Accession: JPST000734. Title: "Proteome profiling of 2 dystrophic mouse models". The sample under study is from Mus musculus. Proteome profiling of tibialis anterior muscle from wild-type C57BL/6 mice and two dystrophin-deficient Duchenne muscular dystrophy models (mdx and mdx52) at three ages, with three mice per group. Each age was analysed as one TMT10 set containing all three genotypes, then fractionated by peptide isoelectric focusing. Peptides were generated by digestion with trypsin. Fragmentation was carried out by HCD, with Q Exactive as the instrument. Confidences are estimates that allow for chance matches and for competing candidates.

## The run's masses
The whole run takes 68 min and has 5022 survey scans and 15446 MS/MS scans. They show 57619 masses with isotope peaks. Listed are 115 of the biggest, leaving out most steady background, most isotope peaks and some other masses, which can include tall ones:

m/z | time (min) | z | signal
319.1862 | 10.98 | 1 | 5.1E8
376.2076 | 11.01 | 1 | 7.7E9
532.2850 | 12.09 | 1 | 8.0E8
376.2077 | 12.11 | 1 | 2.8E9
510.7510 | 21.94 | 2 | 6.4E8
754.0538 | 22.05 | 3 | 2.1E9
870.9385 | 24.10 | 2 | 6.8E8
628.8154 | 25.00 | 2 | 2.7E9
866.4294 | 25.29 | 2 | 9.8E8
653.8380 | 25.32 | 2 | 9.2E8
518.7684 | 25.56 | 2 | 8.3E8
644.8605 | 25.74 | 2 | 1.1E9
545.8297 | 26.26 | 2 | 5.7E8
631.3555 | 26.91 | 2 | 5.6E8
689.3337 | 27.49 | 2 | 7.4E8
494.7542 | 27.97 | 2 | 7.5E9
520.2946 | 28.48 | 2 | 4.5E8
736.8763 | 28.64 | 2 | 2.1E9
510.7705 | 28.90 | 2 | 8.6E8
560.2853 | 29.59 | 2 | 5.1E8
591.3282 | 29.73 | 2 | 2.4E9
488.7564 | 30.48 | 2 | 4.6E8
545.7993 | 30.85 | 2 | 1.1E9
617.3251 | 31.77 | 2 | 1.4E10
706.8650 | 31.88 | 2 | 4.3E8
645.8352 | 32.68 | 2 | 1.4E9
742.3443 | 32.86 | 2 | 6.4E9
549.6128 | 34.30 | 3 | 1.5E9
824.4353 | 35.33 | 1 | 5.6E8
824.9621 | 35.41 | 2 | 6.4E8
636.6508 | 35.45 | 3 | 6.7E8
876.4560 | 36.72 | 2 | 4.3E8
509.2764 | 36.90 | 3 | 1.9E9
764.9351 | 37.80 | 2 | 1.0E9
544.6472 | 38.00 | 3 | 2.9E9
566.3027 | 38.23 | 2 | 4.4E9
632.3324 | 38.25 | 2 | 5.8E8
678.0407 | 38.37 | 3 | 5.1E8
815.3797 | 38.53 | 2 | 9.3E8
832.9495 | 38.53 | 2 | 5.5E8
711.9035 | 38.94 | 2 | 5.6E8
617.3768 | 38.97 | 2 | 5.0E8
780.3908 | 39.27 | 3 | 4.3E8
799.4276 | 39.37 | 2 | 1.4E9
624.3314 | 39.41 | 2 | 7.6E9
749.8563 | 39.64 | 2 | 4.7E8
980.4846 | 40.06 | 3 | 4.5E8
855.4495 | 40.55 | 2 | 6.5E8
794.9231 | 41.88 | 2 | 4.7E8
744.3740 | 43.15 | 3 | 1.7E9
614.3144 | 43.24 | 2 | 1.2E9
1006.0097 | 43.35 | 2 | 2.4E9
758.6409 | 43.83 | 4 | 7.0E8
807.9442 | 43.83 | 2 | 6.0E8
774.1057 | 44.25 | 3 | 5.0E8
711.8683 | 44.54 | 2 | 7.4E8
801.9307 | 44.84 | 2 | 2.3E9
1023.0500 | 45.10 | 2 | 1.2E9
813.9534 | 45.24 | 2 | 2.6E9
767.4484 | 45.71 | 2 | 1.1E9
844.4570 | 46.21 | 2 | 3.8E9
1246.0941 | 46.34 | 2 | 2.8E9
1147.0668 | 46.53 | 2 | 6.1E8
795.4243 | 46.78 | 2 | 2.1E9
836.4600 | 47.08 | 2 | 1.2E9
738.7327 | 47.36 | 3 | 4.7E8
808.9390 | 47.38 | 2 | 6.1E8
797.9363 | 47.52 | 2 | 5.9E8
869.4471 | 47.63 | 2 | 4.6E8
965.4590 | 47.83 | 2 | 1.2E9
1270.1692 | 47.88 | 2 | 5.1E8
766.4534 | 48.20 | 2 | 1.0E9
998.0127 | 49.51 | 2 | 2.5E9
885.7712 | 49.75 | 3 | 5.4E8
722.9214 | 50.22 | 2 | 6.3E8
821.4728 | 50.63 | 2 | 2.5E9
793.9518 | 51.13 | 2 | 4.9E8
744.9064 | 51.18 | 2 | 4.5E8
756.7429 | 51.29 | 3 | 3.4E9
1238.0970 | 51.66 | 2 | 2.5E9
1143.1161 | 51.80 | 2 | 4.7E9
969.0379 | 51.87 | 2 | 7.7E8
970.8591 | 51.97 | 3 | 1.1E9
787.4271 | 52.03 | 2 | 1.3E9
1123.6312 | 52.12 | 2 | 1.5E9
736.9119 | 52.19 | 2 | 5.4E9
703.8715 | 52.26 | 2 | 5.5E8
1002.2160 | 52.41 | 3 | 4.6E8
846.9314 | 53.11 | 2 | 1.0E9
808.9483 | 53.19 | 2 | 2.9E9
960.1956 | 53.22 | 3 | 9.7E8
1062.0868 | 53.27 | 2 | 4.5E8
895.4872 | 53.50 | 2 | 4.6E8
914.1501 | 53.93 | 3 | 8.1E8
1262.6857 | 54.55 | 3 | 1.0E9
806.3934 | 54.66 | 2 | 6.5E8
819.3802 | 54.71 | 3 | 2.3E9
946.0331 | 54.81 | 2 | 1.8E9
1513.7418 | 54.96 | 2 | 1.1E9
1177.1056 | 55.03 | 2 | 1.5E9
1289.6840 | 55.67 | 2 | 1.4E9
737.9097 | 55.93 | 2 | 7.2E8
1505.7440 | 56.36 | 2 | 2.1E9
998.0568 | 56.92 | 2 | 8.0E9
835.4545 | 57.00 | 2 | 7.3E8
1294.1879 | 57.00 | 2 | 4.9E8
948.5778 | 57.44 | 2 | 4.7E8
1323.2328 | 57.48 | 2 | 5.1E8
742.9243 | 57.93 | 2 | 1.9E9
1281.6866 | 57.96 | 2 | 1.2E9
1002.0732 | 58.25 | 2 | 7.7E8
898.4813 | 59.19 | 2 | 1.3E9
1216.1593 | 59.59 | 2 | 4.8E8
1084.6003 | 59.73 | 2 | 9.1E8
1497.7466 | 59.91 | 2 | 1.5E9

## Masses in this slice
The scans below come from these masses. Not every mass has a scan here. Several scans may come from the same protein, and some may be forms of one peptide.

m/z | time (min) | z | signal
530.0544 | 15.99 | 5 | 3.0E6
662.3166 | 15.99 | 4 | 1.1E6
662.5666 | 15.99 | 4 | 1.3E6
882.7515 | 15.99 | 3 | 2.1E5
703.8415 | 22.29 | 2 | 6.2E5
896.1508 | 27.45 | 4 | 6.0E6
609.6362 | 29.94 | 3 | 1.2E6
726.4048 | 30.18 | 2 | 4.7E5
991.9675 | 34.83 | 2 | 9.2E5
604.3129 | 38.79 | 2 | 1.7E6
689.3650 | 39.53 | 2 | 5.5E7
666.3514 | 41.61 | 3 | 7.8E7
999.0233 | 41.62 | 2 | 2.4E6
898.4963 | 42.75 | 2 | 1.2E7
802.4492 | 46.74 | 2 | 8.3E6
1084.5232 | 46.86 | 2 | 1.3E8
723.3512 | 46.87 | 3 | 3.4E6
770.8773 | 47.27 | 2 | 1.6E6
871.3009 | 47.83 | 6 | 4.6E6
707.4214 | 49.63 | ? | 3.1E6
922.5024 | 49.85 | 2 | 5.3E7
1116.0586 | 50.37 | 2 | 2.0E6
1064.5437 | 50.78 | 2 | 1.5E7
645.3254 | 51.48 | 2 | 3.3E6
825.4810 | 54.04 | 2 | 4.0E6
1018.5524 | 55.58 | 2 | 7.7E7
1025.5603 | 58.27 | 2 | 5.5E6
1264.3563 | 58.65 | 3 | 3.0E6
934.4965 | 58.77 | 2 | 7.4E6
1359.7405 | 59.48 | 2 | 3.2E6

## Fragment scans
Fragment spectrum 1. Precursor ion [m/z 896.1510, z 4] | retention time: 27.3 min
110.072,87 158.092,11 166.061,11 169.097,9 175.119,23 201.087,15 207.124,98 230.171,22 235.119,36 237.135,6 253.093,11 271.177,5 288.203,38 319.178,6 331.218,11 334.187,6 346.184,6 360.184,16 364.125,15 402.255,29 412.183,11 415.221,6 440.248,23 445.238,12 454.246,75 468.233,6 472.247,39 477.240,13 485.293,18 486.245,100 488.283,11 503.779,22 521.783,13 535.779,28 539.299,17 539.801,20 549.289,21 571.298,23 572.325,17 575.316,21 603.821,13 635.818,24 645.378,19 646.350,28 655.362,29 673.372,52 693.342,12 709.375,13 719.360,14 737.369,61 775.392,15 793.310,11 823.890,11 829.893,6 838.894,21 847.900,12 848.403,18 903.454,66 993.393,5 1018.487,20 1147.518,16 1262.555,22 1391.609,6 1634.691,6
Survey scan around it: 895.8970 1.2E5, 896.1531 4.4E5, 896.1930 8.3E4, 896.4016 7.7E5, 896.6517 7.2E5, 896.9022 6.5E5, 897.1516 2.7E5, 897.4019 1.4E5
Fragment matches: y1 +R 175.119, y2 +L 288.203, y4 +AE 488.283, y5 +S 575.316, y6 +A 646.350, y7 +E 775.392, y9 +GA 903.454, y10 +N(deam) 1018.487, y11 +E 1147.518, y12 +D 1262.555, y15 +DEQ 1634.691, b1 +(tmt)-T 331.218, b2 +A 402.255, b3 +M(ox) 549.289, b5 +ST 737.369, b7^2 +PH 486.245, b8^2 +V 535.779, b9^2 +A 571.298, b10^2 +E 635.818, y1-NH3 158.092, y2-NH3 271.177, b3-CH4SO 485.293, b4-CH4SO 572.325, b5-CH4SO 673.372, b5-H2O 719.360, b7-H2O^2 477.240, a5 709.375, internal PA 169.097, internal AE 201.087, internal PH-CO 207.124, internal PH 235.119, internal HV 237.135, internal HD 253.093, internal PHV 334.187, internal PAEN 412.183, immonium H 110.072, tag ion 230.171
Rank 1: (tmt)-TAM(ox)STPHVAEPAENEHDEQDEN(deam)GAEASAELR
Match probability: 0.99
Not ruled out: none

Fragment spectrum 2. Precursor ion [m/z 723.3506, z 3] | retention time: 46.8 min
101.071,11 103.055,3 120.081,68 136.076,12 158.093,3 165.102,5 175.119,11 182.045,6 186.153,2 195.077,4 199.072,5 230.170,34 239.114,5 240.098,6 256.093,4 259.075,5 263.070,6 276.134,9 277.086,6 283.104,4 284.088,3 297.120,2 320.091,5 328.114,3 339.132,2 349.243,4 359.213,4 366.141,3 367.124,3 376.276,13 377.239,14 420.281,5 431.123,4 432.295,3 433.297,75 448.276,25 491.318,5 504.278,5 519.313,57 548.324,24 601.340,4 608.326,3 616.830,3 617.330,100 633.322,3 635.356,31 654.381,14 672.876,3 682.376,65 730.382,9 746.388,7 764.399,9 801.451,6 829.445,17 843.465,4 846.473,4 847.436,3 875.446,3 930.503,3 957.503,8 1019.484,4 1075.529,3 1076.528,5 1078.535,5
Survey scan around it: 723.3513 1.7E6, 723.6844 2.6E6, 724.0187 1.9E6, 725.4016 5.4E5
Fragment matches: y1 +K(tmt) 376.276, y2 +G 433.297, y3 +N(deam) 548.324, y4 +S 635.356, y5 +E 764.399, b1 +(tmt)-F 377.239, b2 +A 448.276, b3 +A 519.313, b4 +Y 682.376, b5 +F 829.445, b6 +Q 957.503, y5-H2O 746.388, y6-CH4SO 847.436, y8-CH4SO 1019.484, a1 349.243, a2 420.281, a3 491.318, a4 654.381, a5 801.451, internal M(ox)E-H2O 259.075, internal DM(ox) 263.070, internal FQ 276.134, internal M(ox)E 277.086, internal GDM(ox) 320.091, immonium Q 101.071, immonium F 120.081, immonium Y 136.076, tag ion 230.170
Rank 1: (tmt)-FAAYFQQGDM(ox)ESN(deam)GK(tmt)
Match probability: 0.99
Not ruled out: none

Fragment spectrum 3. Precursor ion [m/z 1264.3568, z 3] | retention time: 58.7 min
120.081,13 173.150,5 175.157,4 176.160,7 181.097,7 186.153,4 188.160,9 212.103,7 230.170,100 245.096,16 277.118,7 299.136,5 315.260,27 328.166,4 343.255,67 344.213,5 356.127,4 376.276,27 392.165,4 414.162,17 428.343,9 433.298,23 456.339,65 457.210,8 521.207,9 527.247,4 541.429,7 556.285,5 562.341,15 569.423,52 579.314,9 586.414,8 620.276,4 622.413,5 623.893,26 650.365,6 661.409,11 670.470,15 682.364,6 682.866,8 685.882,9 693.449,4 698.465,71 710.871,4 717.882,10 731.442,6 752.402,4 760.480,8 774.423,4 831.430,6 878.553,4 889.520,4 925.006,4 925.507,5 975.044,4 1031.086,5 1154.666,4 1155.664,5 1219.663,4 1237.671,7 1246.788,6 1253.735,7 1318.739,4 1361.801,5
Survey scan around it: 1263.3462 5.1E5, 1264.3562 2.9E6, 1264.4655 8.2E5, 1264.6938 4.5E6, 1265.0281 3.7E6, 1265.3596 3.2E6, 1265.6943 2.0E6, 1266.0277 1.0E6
Fragment matches: y1 +K(tmt) 376.276, y2 +G 433.298, y3 +E 562.341, y4 +V 661.409, y5 +V 760.480, y6 +E 889.520, y7 +K(tmt) 1246.788, y7^2 623.893, y8 +D 1361.801, y12^2 925.006, y14^2 +IV 1031.086, y18^2 1237.671, b1 +(tmt)-L 343.255, b2 +L 456.339, b3 +L 569.423, b4 +E 698.465, b6-CH4SO 878.553, b8-CH4SO 1154.666, b9-CH4SO 1253.735, a1 315.260, a2 428.343, a3 541.429, a4 670.470, internal PN 212.103, internal PM(ox) 245.096, internal FE 277.118, internal PNS 299.136, internal PM(ox)F 392.165, internal PNSD 414.162, internal EPM(ox)F 521.207, internal PNSDI 527.247, internal PM(ox)FEV 620.276, immonium F 120.081, tag ion 230.170, y12^2 M+1 925.507, b8-CH4SO M+1 1155.664
Rank 1: (tmt)-LLLEPM(ox)FEVPNSDIVC(cam)VEVDK(tmt)EVVEGK(tmt)
Match probability: 0.99
Not ruled out: none

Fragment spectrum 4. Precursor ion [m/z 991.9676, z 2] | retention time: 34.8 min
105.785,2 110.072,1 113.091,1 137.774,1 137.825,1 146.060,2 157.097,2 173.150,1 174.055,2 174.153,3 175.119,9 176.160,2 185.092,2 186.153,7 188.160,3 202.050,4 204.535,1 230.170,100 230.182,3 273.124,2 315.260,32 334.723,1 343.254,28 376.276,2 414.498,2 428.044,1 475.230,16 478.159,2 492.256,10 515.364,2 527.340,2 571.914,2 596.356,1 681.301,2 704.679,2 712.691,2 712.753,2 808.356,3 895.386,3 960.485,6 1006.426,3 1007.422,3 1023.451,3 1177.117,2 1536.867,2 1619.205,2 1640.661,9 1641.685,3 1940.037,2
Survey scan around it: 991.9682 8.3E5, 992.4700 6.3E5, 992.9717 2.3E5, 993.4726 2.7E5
Fragment matches: y1 +R 175.119, y3 +W(diox)V 492.256, y7 808.356, y8 +S 895.386, y9 +Q 1023.451, y16 1640.661, b1 +(tmt)-L 343.254, b3 +PS 527.340, b8 960.485, y3-NH3 475.230, y9-NH3 1006.426, b4-H2O 596.356, a1 315.260, internal PS-CO 157.097, internal PS 185.092, internal SGDW(diox) 478.159, tag ion 230.170, y9-NH3 M+1 1007.422
Rank 1: (tmt)-LPSSSSGDQSGSGDW(diox)VR
Match probability: 0.40
Not ruled out: something unlisted - 0.60

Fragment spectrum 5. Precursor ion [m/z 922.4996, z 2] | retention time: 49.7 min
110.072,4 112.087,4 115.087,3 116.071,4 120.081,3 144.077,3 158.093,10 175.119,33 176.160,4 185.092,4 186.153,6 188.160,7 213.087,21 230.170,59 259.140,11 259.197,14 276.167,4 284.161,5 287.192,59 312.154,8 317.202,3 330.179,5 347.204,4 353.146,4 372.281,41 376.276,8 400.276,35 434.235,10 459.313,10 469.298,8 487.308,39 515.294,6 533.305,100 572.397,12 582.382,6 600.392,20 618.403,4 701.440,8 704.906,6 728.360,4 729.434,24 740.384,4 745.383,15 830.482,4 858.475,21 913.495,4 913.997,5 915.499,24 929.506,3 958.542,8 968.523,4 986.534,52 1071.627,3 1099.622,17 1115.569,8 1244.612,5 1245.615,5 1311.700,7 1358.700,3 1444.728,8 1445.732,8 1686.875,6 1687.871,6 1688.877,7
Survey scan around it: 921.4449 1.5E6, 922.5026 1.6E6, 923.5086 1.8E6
Fragment matches: y1 +R 175.119, y2 +T 276.167, y3 +A 347.204, y4 +S 434.235, y5 +V 533.305, y7 +PD 745.383, y9 +AL 929.506, y11 +EG 1115.569, y12 +E 1244.612, y14 +SL 1444.728, b1 +(tmt)-G 287.192, b2 +I 400.276, b3 +S 487.308, b4 +L 600.392, b5 +E 729.434, b6 +E 858.475, b7 +G 915.499, b8 +A 986.534, b9 +L 1099.622, b11 +PD 1311.700, y1-NH3 158.093, y2-NH3 259.140, y3-NH3 330.179, y5-H2O 515.294, y7-NH3 728.360, b3-H2O 469.298, b4-H2O 582.382, b8-H2O 968.523, a1 259.197, a2 372.281, a3 459.313, a4 572.397, a5 701.440, a6 830.482, a8 958.542, a9 1071.627, parent-H2O^2 913.495, parent-NH3^2 913.997, internal PD-CO 185.092, internal PD 213.087, internal PDV 312.154, immonium R-NH3 112.087, tag ion 230.170, y12 M+1 1245.615, y14 M+1 1445.732
Rank 1: (tmt)-GISLEEGALPDVSATR
Match probability: 0.99
Not ruled out: none

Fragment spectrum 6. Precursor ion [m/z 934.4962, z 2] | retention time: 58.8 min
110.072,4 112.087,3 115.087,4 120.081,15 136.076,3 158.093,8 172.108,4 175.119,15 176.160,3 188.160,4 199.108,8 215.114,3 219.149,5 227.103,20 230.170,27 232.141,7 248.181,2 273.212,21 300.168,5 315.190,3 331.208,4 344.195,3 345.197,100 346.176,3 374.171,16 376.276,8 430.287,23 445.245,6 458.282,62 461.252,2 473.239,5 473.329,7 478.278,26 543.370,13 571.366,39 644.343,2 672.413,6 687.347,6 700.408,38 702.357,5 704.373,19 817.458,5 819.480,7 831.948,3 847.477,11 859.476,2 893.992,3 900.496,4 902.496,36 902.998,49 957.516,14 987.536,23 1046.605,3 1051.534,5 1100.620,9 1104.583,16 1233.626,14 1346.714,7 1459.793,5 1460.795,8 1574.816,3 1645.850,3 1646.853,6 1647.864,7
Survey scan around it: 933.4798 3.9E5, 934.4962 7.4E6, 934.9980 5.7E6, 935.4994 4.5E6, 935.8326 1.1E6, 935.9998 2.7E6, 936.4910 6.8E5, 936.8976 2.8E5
Fragment matches: y1 +R 175.119, y2 +G 232.141, y3 +V 331.208, y4 +F 478.278, y6 +PE 704.373, y7 +I 817.458, b1 +(tmt)-D 345.197, b2 +L 458.282, b3 +I 571.366, b4 +E 700.408, b5 +F 847.477, b7 +GM(ox) 1051.534, y1-NH3 158.093, y2-NH3 215.114, y4-NH3 461.252, y6-NH3 687.347, y8-CH4SO 900.496, y9-CH4SO 957.516, y10-CH4SO 1104.583, y11-CH4SO 1233.626, y12-CH4SO 1346.714, y13-CH4SO 1459.793, b7-CH4SO 987.536, b8-CH4SO 1100.620, a2 430.287, a3 543.370, a4 672.413, a5 819.480, parent-CH4SO^2 902.496, internal PE-CO 199.108, internal PE 227.103, internal PEF 374.171, internal PEFV 473.239, immonium R-NH3 112.087, immonium F 120.081, tag ion 230.170, parent-CH4SO^2 M+1 902.998, y13-CH4SO M+1 1460.795
Rank 1: (tmt)-DLIEFGM(ox)IPEFVGR
Match probability: 0.99
Not ruled out: none

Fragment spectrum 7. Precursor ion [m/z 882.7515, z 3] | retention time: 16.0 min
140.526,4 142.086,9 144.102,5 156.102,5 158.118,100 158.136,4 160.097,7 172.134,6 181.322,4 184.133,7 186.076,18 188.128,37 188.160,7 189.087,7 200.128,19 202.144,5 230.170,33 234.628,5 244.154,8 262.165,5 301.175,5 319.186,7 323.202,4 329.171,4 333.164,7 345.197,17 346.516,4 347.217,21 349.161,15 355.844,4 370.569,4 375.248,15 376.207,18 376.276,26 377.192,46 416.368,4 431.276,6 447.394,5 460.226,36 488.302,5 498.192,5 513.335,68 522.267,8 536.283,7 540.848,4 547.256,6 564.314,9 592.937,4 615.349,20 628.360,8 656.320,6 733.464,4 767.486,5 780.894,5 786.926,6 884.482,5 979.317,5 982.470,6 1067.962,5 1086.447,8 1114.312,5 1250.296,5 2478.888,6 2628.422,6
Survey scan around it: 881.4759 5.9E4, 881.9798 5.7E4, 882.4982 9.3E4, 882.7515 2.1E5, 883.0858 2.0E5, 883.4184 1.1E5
Fragment matches: y1 +K(tmt) 376.276, y2 +H 513.335, y3 +D 628.360, y6^2 +EK(tmt)D 615.349, y9^2 +SED 780.894, b1 +(tmt)-D 345.197, b2 +D 460.226, b3 +S 547.256, b8 1086.447, tag ion 230.170
Rank 1: (tmt)-DDSHSAEDSEDEK(tmt)DDHK(tmt)
Match probability: 0.99
Not ruled out: none

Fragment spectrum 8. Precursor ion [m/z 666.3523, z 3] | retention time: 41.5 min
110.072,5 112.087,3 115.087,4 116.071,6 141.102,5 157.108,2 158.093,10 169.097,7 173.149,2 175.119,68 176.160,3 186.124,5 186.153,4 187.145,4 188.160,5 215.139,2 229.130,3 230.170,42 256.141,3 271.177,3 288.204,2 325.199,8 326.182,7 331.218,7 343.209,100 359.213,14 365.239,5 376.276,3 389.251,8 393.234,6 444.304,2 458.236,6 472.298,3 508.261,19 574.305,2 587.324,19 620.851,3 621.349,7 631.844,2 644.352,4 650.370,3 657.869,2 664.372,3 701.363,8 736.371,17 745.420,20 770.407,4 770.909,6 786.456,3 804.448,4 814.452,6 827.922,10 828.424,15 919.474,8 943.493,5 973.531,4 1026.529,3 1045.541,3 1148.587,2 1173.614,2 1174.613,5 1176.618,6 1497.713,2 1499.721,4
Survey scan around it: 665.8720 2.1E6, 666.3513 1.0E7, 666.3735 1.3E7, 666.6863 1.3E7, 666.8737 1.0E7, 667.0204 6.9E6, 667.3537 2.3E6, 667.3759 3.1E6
Fragment matches: y1 +R 175.119, y3 +PA 343.209, y4 +D 458.236, b1 +(tmt)-Y 393.234, b2 +D 508.261, b3 +L 621.349, b4 +D 736.371, b6^2 +FK(tmt) 620.851, b7^2 +S 664.372, b9^2 +PD 770.407, b10^2 +D 827.922, y1-H2O 157.108, y1-NH3 158.093, y2-NH3 229.130, y3-H2O 325.199, y3-NH3 326.182, a1 365.239, internal PA-CO 141.102, internal PA 169.097, immonium R-NH3 112.087, tag ion 230.170, b9^2 M+1 770.909, b10^2 M+1 828.424
Rank 1: (tmt)-YDLDFK(tmt)SPDDPAR
Match probability: 0.99
Not ruled out: none

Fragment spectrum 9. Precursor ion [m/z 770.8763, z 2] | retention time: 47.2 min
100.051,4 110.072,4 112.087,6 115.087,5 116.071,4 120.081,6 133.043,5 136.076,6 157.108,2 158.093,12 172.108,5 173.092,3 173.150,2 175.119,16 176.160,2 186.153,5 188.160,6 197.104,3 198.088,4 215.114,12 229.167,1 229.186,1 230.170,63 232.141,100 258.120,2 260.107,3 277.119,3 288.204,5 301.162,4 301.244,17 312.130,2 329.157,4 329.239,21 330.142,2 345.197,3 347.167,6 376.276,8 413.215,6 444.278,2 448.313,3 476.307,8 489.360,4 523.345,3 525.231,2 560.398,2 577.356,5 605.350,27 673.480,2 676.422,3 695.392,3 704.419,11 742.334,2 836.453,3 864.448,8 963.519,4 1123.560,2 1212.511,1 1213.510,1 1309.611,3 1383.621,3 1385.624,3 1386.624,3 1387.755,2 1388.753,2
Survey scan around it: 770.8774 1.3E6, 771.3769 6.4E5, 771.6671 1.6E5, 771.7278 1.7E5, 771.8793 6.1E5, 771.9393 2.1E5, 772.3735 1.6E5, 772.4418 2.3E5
Fragment matches: y1 +R 175.119, y2 +G 232.141, y3 +N(deam) 347.167, y10 1212.511, b1 +(tmt)-V 329.239, b2 +F 476.307, b3 +E 605.350, b4 +V 704.419, b5 +C(cam) 864.448, b6 +V 963.519, b9 +C(cam)AN(deam) 1309.611, y1-H2O 157.108, y1-NH3 158.093, y2-NH3 215.114, y3-H2O 329.157, y3-NH3 330.142, a1 301.244, a2 448.313, a3 577.356, a4 676.422, a5 836.453, internal VC(cam) 260.107, internal FE 277.119, immonium R-NH3 112.087, immonium F 120.081, immonium C(cam) 133.043, tag ion 230.170, y10 M+1 1213.510
Rank 1: (tmt)-VFEVC(cam)VC(cam)AN(deam)GR
Match probability: 0.99
Not ruled out: none

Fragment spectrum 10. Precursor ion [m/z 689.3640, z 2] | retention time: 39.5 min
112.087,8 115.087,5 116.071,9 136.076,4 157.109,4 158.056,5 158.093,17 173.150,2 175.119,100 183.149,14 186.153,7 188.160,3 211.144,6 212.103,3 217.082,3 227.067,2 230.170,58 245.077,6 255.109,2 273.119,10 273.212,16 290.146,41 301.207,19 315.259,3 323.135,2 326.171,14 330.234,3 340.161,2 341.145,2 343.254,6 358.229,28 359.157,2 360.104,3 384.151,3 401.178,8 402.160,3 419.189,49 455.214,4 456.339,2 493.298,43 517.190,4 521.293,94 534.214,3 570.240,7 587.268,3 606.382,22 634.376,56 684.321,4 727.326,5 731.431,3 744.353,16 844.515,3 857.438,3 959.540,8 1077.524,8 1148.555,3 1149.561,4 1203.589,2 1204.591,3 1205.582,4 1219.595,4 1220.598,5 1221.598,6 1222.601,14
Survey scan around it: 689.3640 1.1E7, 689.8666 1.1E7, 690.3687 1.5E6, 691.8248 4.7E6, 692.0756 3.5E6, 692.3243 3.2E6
Fragment matches: y1 +R 175.119, y2 +D 290.146, y3 +E 419.189, y4 +D 534.214, y6 +PI 744.353, y7 +I 857.438, y9 +GY 1077.524, b1 +(tmt)-A 301.207, b2 +G 358.229, b3 +Y 521.293, b4 +I 634.376, b5 +P 731.431, b6 +I 844.515, b7 +D 959.540, y1-H2O 157.109, y1-NH3 158.093, y2-NH3 273.119, y3-H2O 401.178, y3-NH3 402.160, y4-NH3 517.190, y6-NH3 727.326, a1 273.212, a2 330.234, a3 493.298, a4 606.382, internal IP-CO 183.149, internal IP 211.144, internal DE-CO 217.082, internal DE-H2O 227.067, internal DE 245.077, internal PID 326.171, internal DED 360.104, internal PIDE 455.214, internal PIDED 570.240, immonium R-NH3 112.087, immonium Y 136.076, tag ion 230.170
Rank 1: (tmt)-AGYIPIDEDR
Match probability: 0.99
Not ruled out: none

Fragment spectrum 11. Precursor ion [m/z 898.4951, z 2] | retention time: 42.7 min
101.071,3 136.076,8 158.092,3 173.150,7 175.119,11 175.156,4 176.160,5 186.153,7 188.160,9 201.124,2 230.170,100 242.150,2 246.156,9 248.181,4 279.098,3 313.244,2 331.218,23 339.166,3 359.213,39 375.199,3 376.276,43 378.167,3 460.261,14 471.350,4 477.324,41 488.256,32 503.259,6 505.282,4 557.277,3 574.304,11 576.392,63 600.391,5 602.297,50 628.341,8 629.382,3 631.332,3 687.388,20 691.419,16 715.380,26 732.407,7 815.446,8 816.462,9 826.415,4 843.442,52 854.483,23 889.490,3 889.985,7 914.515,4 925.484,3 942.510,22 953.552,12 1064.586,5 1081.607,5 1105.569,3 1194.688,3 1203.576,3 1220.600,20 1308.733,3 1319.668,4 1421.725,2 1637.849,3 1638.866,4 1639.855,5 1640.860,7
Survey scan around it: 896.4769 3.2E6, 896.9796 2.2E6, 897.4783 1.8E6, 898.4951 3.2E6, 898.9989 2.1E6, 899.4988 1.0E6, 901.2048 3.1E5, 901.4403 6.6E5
Fragment matches: y1 +K(tmt) 376.276, y2 +T 477.324, y3 +V 576.392, y4 +N(deam) 691.419, y5 +Y 854.483, y6 +V 953.552, y7 +Q 1081.607, y8 +L 1194.688, y9 +N 1308.733, b1 +(tmt)-E 359.213, b2 +E 488.256, b3 +N 602.297, b4 +L 715.380, b5 +Q 843.442, b6 +V 942.510, b7 +Y 1105.569, b8 +N(deam) 1220.600, b9 +V 1319.668, y7-NH3 1064.586, b5-NH3 826.415, b6-NH3 925.484, b8-NH3 1203.576, a1 331.218, a2 460.261, a3 574.304, a4 687.388, a5 815.446, a6 914.515, parent-H2O^2 889.490, parent-NH3^2 889.985, internal VT 201.124, internal LQ 242.150, internal YN(deam) 279.098, internal VYN(deam) 378.167, immonium Q 101.071, immonium Y 136.076, tag ion 230.170
Rank 1: (tmt)-EENLQVYN(deam)VTK(tmt)
Match probability: 0.99
Not ruled out: none

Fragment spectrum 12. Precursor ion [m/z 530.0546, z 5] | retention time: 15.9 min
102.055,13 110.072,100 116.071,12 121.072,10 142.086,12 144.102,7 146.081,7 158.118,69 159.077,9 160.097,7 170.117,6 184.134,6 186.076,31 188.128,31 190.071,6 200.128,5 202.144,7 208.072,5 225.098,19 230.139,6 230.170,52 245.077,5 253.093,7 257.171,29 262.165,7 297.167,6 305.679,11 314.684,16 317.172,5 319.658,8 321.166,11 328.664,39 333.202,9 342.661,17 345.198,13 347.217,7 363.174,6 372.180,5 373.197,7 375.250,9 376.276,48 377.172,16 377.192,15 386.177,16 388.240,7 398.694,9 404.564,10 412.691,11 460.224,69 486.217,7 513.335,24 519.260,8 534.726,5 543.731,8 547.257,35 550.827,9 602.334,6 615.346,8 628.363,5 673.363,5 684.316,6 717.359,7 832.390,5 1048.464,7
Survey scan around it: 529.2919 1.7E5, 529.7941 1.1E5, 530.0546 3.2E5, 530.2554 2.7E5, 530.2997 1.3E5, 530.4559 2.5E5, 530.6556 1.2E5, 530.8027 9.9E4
The same neutral mass as scan 7, at another charge and at about the same time. Recurring here: that scan's b1, b2, b3, y1, y2, y3 and y6^2.
Fragment matches: y1 +K(tmt) 376.276, y2 +H 513.335, y2^2 257.171, y3 +D 628.363, y3^2 314.684, y5^2 +K(tmt)D 550.827, y6^2 +E 615.346, b1 +(tmt)-D 345.198, b2 +D 460.224, b3 +S 547.257, b4 +H 684.316, b4^2 342.661, b5^2 +S 386.177, b7^2 +AE 486.217, b8^2 +D 543.731, y3-H2O^2 305.679, b5-H2O^2 377.172, b6-H2O^2 412.691, b8-H2O^2 534.726, a3 519.260, internal SA 159.077, internal SH 225.098, internal ED 245.077, internal DH 253.093, internal DEK(tmt) 602.334, internal DEK(tmt)D 717.359, immonium E 102.055, immonium H 110.072, tag ion 230.170
Rank 1: (tmt)-DDSHSAEDSEDEK(tmt)DDHK(tmt)
Match probability: 0.99
Not ruled out: none

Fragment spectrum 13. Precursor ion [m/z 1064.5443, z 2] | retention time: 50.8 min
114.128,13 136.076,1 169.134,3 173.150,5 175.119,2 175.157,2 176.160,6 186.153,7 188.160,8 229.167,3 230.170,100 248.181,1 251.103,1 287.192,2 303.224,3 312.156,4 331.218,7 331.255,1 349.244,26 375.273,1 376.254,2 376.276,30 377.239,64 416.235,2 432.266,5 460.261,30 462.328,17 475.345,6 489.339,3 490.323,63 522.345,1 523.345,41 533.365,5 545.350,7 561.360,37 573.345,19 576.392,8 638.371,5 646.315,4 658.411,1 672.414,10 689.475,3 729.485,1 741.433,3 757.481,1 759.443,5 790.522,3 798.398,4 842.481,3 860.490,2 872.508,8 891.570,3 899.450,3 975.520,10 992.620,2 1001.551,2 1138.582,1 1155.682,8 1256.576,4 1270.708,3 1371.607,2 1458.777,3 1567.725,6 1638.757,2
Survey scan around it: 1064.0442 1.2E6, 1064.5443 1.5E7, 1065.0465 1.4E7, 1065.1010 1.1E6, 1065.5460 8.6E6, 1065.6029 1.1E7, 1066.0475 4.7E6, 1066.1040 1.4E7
Fragment matches: y1 +K(tmt) 376.276, y2 +F 523.345, y3 +D 638.371, y4 +C(cam) 798.398, y5 +T 899.450, y8 +ENN 1256.576, y9 +D 1371.607, y11 +PV 1567.725, y12 +A 1638.757, b1 +(tmt)-F 377.239, b2 +L 490.323, b3 +A 561.360, b4 +P 658.411, b5 +V 757.481, b6 +D 872.508, b7 +E 1001.551, a1 349.244, a2 462.328, a3 533.365, a5 729.485, internal PVD 312.156, tag ion 230.170
Rank 1: (tmt)-FLAPVDENNTC(cam)DFK(tmt)
Match probability: 0.99
Not ruled out: none

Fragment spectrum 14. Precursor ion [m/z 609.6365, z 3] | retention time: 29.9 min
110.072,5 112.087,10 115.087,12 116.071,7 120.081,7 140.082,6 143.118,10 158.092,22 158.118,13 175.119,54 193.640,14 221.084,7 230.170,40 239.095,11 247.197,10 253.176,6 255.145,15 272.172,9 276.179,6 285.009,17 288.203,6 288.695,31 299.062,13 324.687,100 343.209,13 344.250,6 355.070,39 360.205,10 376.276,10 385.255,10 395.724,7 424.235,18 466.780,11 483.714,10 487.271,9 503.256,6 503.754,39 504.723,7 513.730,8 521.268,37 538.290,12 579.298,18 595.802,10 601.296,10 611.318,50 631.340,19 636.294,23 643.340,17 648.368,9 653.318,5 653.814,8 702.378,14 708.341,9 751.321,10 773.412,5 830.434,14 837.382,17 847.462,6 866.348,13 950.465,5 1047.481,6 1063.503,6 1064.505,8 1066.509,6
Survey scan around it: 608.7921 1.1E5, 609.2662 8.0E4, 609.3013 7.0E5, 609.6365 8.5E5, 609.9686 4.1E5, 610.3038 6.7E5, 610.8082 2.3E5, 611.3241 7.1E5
Fragment matches: y1 +R 175.119, y5 521.268, y6 +D 636.294, y7 +D 751.321, y8 +D 866.348, b1^2 +(tmt)-R 193.640, b3 +FD 648.368, b3^2 324.687, b4^2 +A 360.205, b5^2 +A 395.724, b6 +G 847.462, b6^2 424.235, b8^2 +LD 538.290, b9^2 +D 595.802, b10^2 +D 653.318, y1-NH3 158.092, y5-H2O 503.256, b3-NH3 631.340, b4-NH3 702.378, b5-NH3 773.412, b6-NH3 830.434, immonium R-NH3 112.087, immonium F 120.081, tag ion 230.170, b10^2 M+1 653.814
Rank 1: (tmt)-RFDAAGLDDDSTGTR at M+1
Match probability: 0.99
Not ruled out: none

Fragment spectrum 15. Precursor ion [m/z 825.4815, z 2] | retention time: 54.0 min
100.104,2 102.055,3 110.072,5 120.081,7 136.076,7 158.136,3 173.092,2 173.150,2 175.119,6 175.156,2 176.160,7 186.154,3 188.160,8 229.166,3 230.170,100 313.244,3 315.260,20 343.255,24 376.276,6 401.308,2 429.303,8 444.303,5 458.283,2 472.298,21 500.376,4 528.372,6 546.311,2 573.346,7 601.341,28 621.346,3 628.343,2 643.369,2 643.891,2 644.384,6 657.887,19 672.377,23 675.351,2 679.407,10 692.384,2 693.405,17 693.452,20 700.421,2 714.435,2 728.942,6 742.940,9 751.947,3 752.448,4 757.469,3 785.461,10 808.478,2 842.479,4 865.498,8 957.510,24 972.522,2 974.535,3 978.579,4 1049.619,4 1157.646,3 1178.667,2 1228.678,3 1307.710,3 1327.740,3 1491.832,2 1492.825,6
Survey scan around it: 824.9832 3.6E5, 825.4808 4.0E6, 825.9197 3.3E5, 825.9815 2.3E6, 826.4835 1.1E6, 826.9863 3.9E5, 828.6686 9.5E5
Fragment matches: y4 693.452, y5 +D 808.478, y6 +G 865.498, y7 +L 978.579, y8 +A 1049.619, y9 +E 1178.667, y10 +E 1307.710, b1 +(tmt)-I 343.255, b2 +E 472.298, b3 +E 601.341, b4 +A 672.377, b5 +L 785.461, b6 +G 842.479, b7 +D 957.510, b8^2 +K(tmt) 657.887, b9^2 +A 693.405, b10^2 +V 742.940, a1 315.260, a2 444.303, a3 573.346, a4 644.384, a5 757.469, internal K(tmt)A-CO 401.308, internal K(tmt)A 429.303, internal K(tmt)AV 528.372, immonium E 102.055, immonium F 120.081, tag ion 230.170
Rank 1: (tmt)-IEEALGDK(tmt)AVF
Match probability: 0.99
Not ruled out: none

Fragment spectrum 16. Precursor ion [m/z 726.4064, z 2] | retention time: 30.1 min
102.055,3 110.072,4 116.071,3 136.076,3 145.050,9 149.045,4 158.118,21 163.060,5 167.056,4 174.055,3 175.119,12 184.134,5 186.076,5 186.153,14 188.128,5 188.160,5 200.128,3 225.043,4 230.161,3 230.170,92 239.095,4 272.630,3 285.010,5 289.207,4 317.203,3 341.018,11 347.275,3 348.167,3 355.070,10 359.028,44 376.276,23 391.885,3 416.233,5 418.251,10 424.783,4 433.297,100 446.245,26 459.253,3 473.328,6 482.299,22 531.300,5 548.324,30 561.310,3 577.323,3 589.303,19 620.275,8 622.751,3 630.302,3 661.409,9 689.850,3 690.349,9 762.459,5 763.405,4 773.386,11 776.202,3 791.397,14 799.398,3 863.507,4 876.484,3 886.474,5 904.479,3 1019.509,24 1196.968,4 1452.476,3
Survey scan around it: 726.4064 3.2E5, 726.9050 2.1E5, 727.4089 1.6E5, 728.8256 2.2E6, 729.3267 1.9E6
Fragment matches: y1 +K(tmt) 376.276, y2 +G 433.297, y3 +D 548.324, y4 +I 661.409, y5 +T 762.459, y6 +T 863.507, b1 +(tmt)-S 317.203, b2 +E 446.245, b3 +E(me) 589.303, b4 +T 690.349, b5 +T 791.397, b6 +I 904.479, b7 +D 1019.509, y3-NH3 531.300, b5-H2O 773.386, b6-H2O 886.474, a1 289.207, a2 418.251, a3 561.310, a5 763.405, a6 876.484, immonium E 102.055, tag ion 230.170
Rank 1: (tmt)-SEE(me)TTIDGK(tmt)
Match probability: 0.90
Not ruled out: none

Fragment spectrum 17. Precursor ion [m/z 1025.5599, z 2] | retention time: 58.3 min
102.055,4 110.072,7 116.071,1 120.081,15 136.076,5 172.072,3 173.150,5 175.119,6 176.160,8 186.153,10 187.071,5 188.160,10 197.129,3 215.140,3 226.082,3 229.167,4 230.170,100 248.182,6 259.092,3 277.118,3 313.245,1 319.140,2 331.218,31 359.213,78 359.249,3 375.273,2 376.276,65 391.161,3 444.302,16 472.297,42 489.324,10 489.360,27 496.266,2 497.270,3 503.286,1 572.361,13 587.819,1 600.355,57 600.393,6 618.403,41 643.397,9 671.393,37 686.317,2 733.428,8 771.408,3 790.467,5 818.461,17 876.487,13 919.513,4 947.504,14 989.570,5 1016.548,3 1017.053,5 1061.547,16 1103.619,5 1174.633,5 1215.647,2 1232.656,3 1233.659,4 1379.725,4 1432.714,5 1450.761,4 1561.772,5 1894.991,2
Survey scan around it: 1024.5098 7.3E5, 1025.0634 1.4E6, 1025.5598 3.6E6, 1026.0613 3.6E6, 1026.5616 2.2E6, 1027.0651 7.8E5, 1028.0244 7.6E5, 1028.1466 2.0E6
Fragment matches: y1 +K(tmt) 376.276, y2 +I 489.360, y3 +E 618.403, y4 +D 733.428, y5 +E(me) 876.487, y6 +I 989.570, y7 +N 1103.619, y8 +E 1232.656, y9 +F 1379.725, y10 +A 1450.761, b1 +(tmt)-E 359.213, b2 +L 472.297, b3 +Q 600.355, b4 +A 671.393, b5 +F 818.461, b6 +E 947.504, b7 +N 1061.547, b8 +I 1174.633, b10 +E(me)D 1432.714, b11 +E 1561.772, y1-NH3 359.249, y3-H2O 600.393, a1 331.218, a2 444.302, a3 572.361, a4 643.397, a5 790.467, a6 919.513, parent-H2O^2 1016.548, parent-NH3^2 1017.053, internal E(me)D 259.092, internal FE 277.118, internal FEN 391.161, immonium E 102.055, immonium F 120.081, tag ion 230.170, y8 M+1 1233.659
Rank 1: (tmt)-ELQAFENIE(me)DEIK(tmt)
Match probability: 0.90
Not ruled out: none

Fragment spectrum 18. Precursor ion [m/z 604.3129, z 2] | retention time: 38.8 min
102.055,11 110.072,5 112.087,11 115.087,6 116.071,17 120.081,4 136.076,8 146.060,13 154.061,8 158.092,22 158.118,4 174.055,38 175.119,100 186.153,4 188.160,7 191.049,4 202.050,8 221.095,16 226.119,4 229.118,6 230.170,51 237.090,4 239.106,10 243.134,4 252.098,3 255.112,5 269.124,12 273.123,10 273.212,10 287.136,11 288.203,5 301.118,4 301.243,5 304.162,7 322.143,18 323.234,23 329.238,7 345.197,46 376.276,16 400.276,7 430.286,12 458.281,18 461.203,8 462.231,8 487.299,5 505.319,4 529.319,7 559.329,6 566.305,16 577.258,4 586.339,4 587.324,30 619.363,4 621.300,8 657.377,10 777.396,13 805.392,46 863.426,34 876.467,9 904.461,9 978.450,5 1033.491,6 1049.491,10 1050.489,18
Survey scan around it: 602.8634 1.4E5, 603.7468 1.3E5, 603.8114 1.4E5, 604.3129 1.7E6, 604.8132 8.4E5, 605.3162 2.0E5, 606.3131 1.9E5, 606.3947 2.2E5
Fragment matches: y1 +R 175.119, y2 +E 304.162, y4 +W(diox)V 621.300, y6 +LE 863.426, b1 +(tmt)-D 345.197, b2 +L 458.281, b3 +E 587.324, b4 +W(diox) 805.392, b5 +V 904.461, y1-NH3 158.092, y2-NH3 287.136, a2 430.286, a3 559.329, a4 777.396, a5 876.467, internal VE 229.118, internal LE 243.134, internal LEW(diox) 461.203, immonium E 102.055, immonium R-NH3 112.087, tag ion 230.170
Rank 1: (tmt)-DLEW(diox)VER
Match probability: 0.90
Not ruled out: none

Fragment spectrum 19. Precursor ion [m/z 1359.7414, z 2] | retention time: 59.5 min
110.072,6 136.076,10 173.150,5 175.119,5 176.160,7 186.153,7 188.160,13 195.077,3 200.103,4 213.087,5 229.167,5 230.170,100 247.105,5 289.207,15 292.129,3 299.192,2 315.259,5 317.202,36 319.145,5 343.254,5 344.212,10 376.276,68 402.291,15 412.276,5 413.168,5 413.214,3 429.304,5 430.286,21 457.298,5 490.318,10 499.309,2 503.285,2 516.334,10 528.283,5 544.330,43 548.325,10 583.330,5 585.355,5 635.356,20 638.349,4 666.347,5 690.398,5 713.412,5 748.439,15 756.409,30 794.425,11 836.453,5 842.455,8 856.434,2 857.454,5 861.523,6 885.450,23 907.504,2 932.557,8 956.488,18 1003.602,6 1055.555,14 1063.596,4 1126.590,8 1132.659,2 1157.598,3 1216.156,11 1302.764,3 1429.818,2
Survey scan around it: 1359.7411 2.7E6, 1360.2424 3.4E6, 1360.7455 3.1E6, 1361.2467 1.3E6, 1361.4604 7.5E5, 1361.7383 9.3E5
Fragment matches: y1 +K(tmt) 376.276, y3 +GD 548.325, y4 +S 635.356, y5 +L 748.439, y6 +I 861.523, y7 +A 932.557, y8 +A 1003.602, y13 1429.818, b1 +(tmt)-S 317.202, b2 +I 430.286, b3 +N 544.330, b5 +PD 756.409, b6 +E 885.450, b7 +A 956.488, b8 +V 1055.555, b9 +A 1126.590, b2-H2O 412.276, a1 289.207, a2 402.291, a3 516.334, a6 857.454, internal QA 200.103, internal PD 213.087, internal AYG 292.129, internal PDEA 413.168, immonium Y 136.076, tag ion 230.170
Rank 1: (tmt)-SINPDEAVAYGAAVQAAILSGDK(tmt)
Match probability: 0.99
Not ruled out: none

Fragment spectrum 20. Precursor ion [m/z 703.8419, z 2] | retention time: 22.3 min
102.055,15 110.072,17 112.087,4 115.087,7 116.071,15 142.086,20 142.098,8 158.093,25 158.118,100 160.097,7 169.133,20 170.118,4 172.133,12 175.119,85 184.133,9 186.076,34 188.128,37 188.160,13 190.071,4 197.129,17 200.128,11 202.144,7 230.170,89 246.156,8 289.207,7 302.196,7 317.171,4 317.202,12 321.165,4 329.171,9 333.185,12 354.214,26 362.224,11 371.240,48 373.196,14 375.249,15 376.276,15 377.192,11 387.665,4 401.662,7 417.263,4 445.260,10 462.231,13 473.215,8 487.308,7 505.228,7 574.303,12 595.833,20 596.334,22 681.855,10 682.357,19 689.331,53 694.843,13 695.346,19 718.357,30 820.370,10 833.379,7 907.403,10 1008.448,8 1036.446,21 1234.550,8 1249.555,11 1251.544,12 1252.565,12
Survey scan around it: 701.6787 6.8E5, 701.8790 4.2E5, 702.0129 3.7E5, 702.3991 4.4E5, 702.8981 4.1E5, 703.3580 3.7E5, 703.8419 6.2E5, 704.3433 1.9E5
Fragment matches: y1 +R 175.119, y3 +PV 371.240, y6 +MSE 718.357, y7 +D 833.379, b1 +(tmt)-S 317.202, b2 +Q 445.260, b3 +E 574.303, b4 +D 689.331, b5 +M 820.370, b6 +S 907.403, b7 +E 1036.446, y1-NH3 158.093, y3-NH3 354.214, a1 289.207, a2 417.263, a7 1008.448, parent-H2O^2 694.843, immonium E 102.055, immonium R-NH3 112.087, tag ion 230.170, parent-H2O^2 M+1 695.346
Rank 1: (tmt)-SQEDMSEPVR
Match probability: 0.99
Not ruled out: none

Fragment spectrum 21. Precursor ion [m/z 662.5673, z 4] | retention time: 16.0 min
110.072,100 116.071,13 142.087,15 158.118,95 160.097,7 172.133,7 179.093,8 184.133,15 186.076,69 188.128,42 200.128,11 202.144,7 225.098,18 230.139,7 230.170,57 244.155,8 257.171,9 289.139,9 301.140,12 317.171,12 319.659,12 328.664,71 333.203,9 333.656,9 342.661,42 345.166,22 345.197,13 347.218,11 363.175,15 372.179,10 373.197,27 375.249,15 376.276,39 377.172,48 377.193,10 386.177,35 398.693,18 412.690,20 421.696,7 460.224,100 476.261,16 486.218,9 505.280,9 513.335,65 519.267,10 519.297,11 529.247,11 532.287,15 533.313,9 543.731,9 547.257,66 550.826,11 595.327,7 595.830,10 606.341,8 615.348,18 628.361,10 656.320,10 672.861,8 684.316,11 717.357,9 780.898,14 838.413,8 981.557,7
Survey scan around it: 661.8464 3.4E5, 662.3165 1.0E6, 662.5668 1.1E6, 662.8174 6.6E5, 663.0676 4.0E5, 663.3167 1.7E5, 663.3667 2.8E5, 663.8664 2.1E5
Fragment matches: y1 +K(tmt) 376.276, y2 +H 513.335, y2^2 257.171, y3 +D 628.361, y5^2 +K(tmt)D 550.826, y6^2 +E 615.348, y7^2 +D 672.861, y9^2 +SE 780.898, y10^2 +D 838.413, b1 +(tmt)-D 345.197, b2 +D 460.224, b3 +S 547.257, b4 +H 684.316, b4^2 342.661, b5^2 +S 386.177, b6^2 +A 421.696, b7^2 +E 486.218, b8^2 +D 543.731, y6-H2O^2 606.341, b3-H2O 529.247, b4-H2O^2 333.656, b5-H2O^2 377.172, b6-H2O^2 412.690, a4 656.320, internal SH 225.098, internal DEK(tmt)D 717.357, immonium H 110.072, tag ion 230.170
Rank 1: (tmt)-DDSHSAEDSEDEK(tmt)DDHK(tmt) at M+1
Match probability: 0.99
Not ruled out: none

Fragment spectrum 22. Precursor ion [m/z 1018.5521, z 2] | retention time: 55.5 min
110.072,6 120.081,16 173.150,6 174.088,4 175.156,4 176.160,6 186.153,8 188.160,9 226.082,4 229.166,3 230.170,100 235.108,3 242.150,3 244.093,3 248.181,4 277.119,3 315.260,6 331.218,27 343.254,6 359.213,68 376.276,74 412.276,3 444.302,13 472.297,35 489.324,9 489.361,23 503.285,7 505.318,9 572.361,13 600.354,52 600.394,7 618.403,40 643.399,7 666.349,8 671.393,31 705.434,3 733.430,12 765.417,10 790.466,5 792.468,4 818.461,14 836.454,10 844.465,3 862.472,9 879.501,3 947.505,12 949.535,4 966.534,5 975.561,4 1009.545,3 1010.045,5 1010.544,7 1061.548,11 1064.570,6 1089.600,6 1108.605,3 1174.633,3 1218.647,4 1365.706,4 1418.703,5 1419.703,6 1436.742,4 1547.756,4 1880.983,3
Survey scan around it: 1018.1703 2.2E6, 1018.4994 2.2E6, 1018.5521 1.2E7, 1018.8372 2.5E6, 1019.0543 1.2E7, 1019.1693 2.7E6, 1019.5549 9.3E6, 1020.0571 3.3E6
Against scan 17, the neutral mass is about 14.02 Da lighter. Shared peaks include scan 17's b5, b6, b7, b8, y1, y2, y3 and y4. Shifted by that mass: scan 17's b10 to 1418.703, b11 to 1547.756, y5 to 862.472, y6 to 975.561, y7 to 1089.600.
Fragment matches: y1 +K(tmt) 376.276, y2 +I 489.361, y3 +E 618.403, y4 +D 733.430, y5 +E 862.472, y6 +I 975.561, y7 +N 1089.600, y8 +E 1218.647, y9 +F 1365.706, y10 +A 1436.742, b1 +(tmt)-E 359.213, b2 +L 472.297, b3 +Q 600.354, b4 +A 671.393, b5 +F 818.461, b6 +E 947.505, b7 +N 1061.548, b8 +I 1174.633, b10 +ED 1418.703, b11 +E 1547.756, y3-H2O 600.394, y5-H2O 844.465, a1 331.218, a2 444.302, a3 572.361, a4 643.399, a5 790.466, parent-H2O^2 1009.545, parent-NH3^2 1010.045, internal EN-H2O 226.082, internal LQ 242.150, internal EN 244.093, internal FE 277.119, immonium F 120.081, tag ion 230.170, parent-NH3^2 M+1 1010.544, b10 M+1 1419.703
Rank 1: (tmt)-ELQAFENIEDEIK(tmt)
Match probability: 0.99
Not ruled out: none

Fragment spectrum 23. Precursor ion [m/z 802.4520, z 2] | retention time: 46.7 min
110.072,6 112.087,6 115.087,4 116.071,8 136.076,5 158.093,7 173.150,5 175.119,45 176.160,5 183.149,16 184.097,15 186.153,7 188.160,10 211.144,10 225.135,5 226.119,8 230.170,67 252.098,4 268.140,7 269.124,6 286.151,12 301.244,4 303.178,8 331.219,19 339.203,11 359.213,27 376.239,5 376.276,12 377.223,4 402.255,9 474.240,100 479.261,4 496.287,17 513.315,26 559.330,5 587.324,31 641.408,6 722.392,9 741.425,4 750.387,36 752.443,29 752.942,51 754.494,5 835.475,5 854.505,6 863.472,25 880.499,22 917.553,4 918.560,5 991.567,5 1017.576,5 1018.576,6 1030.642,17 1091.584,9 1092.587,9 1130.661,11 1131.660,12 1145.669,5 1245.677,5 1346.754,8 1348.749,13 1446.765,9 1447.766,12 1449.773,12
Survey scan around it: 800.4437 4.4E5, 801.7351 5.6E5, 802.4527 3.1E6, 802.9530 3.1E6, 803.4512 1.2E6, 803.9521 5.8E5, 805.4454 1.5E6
Fragment matches: y1 +R 175.119, y2 +Q 303.178, y4 +PI 513.315, y5 +K(succ) 741.425, y6 +L 854.505, y7 +Y 1017.576, y8 +L 1130.661, y9 +D 1245.677, b1 +(tmt)-E 359.213, b2 +D 474.240, b3 +L 587.324, b4 +Y 750.387, b5 +L 863.472, b6 +K(succ) 1091.584, y1-NH3 158.093, y2-NH3 286.151, y4-NH3 496.287, a1 331.219, a3 559.330, a4 722.392, a5 835.475, internal PI-CO 183.149, internal PI 211.144, internal PIQ 339.203, immonium R-NH3 112.087, immonium Y 136.076, tag ion 230.170, y7 M+1 1018.576, b6 M+1 1092.587, y8 M+1 1131.660
Rank 1: (tmt)-EDLYLK(succ)PIQR
Match probability: 0.90
Not ruled out: none

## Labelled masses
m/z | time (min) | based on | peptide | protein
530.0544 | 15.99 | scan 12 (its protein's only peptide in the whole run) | (tmt)-DDSHSAEDSEDEK(tmt)DDHK(tmt) | Nucks1 (rests on one peptide)
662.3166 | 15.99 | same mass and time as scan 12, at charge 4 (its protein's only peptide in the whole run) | (tmt)-DDSHSAEDSEDEK(tmt)DDHK(tmt) | Nucks1 (rests on one peptide)
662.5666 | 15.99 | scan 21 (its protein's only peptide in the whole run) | (tmt)-DDSHSAEDSEDEK(tmt)DDHK(tmt) at M+1 | Nucks1 (rests on one peptide)
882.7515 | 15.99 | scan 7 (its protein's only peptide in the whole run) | (tmt)-DDSHSAEDSEDEK(tmt)DDHK(tmt) | Nucks1 (rests on one peptide)
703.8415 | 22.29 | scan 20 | (tmt)-SQEDMSEPVR | Clasp2
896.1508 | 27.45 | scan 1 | (tmt)-TAM(ox)STPHVAEPAENEHDEQDEN(deam)GAEASAELR | Msn
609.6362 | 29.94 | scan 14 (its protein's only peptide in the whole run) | (tmt)-RFDAAGLDDDSTGTR at M+1 | Arhgef17 (rests on one peptide)
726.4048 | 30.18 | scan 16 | (tmt)-SEE(me)TTIDGK(tmt) | Trdn
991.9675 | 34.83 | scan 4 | (tmt)-LPSSSSGDQSGSGDW(diox)VR (only a guess) | Sgcb, if the peptide is right
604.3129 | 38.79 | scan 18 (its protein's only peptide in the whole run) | (tmt)-DLEW(diox)VER | Ebna1bp2 (rests on one peptide)
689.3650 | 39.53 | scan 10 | (tmt)-AGYIPIDEDR | Sgcb
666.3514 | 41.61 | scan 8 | (tmt)-YDLDFK(tmt)SPDDPAR | Eno3
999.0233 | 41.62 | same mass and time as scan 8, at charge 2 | (tmt)-YDLDFK(tmt)SPDDPAR | Eno3
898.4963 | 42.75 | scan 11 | (tmt)-EENLQVYN(deam)VTK(tmt) | Trdn
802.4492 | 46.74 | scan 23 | (tmt)-EDLYLK(succ)PIQR | Eef2
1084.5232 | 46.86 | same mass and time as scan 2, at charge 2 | (tmt)-FAAYFQQGDM(ox)ESN(deam)GK(tmt) | Gpi
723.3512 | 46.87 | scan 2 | (tmt)-FAAYFQQGDM(ox)ESN(deam)GK(tmt) | Gpi
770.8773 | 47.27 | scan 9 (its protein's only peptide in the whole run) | (tmt)-VFEVC(cam)VC(cam)AN(deam)GR | Sgcd (rests on one peptide)
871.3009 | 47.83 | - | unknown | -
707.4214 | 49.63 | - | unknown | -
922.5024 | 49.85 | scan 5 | (tmt)-GISLEEGALPDVSATR | Xirp1
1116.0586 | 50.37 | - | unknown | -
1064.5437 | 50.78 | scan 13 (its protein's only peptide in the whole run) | (tmt)-FLAPVDENNTC(cam)DFK(tmt) | Tbc1d1 (rests on one peptide)
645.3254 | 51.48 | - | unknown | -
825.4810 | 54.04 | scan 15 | (tmt)-IEEALGDK(tmt)AVF | Eno3
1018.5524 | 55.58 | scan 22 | (tmt)-ELQAFENIEDEIK(tmt) | Casq1
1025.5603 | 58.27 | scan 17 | (tmt)-ELQAFENIE(me)DEIK(tmt) | Casq1
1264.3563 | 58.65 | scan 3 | (tmt)-LLLEPM(ox)FEVPNSDIVC(cam)VEVDK(tmt)EVVEGK(tmt) | Clpx
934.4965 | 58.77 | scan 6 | (tmt)-DLIEFGM(ox)IPEFVGR | Clpx
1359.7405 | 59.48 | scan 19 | (tmt)-SINPDEAVAYGAAVQAAILSGDK(tmt) | Hspa8

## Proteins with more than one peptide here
- Scans 3 and 6: 2 peptides of ATP-dependent clpX-like chaperone, mitochondrial (Clpx, Q9JHS4). These scans cover residues 487-500 and 572-598 of its 634 residues.
- Scans 8 and 15: 2 peptides of Beta-enolase (Eno3, P21550). These scans cover residues 257-269 and 413-423 of its 434 residues.
- Scans 11 and 16: 2 peptides of Triadin (Trdn, E9Q9K5). These scans cover residues 335-343 and 577-587 of its 693 residues.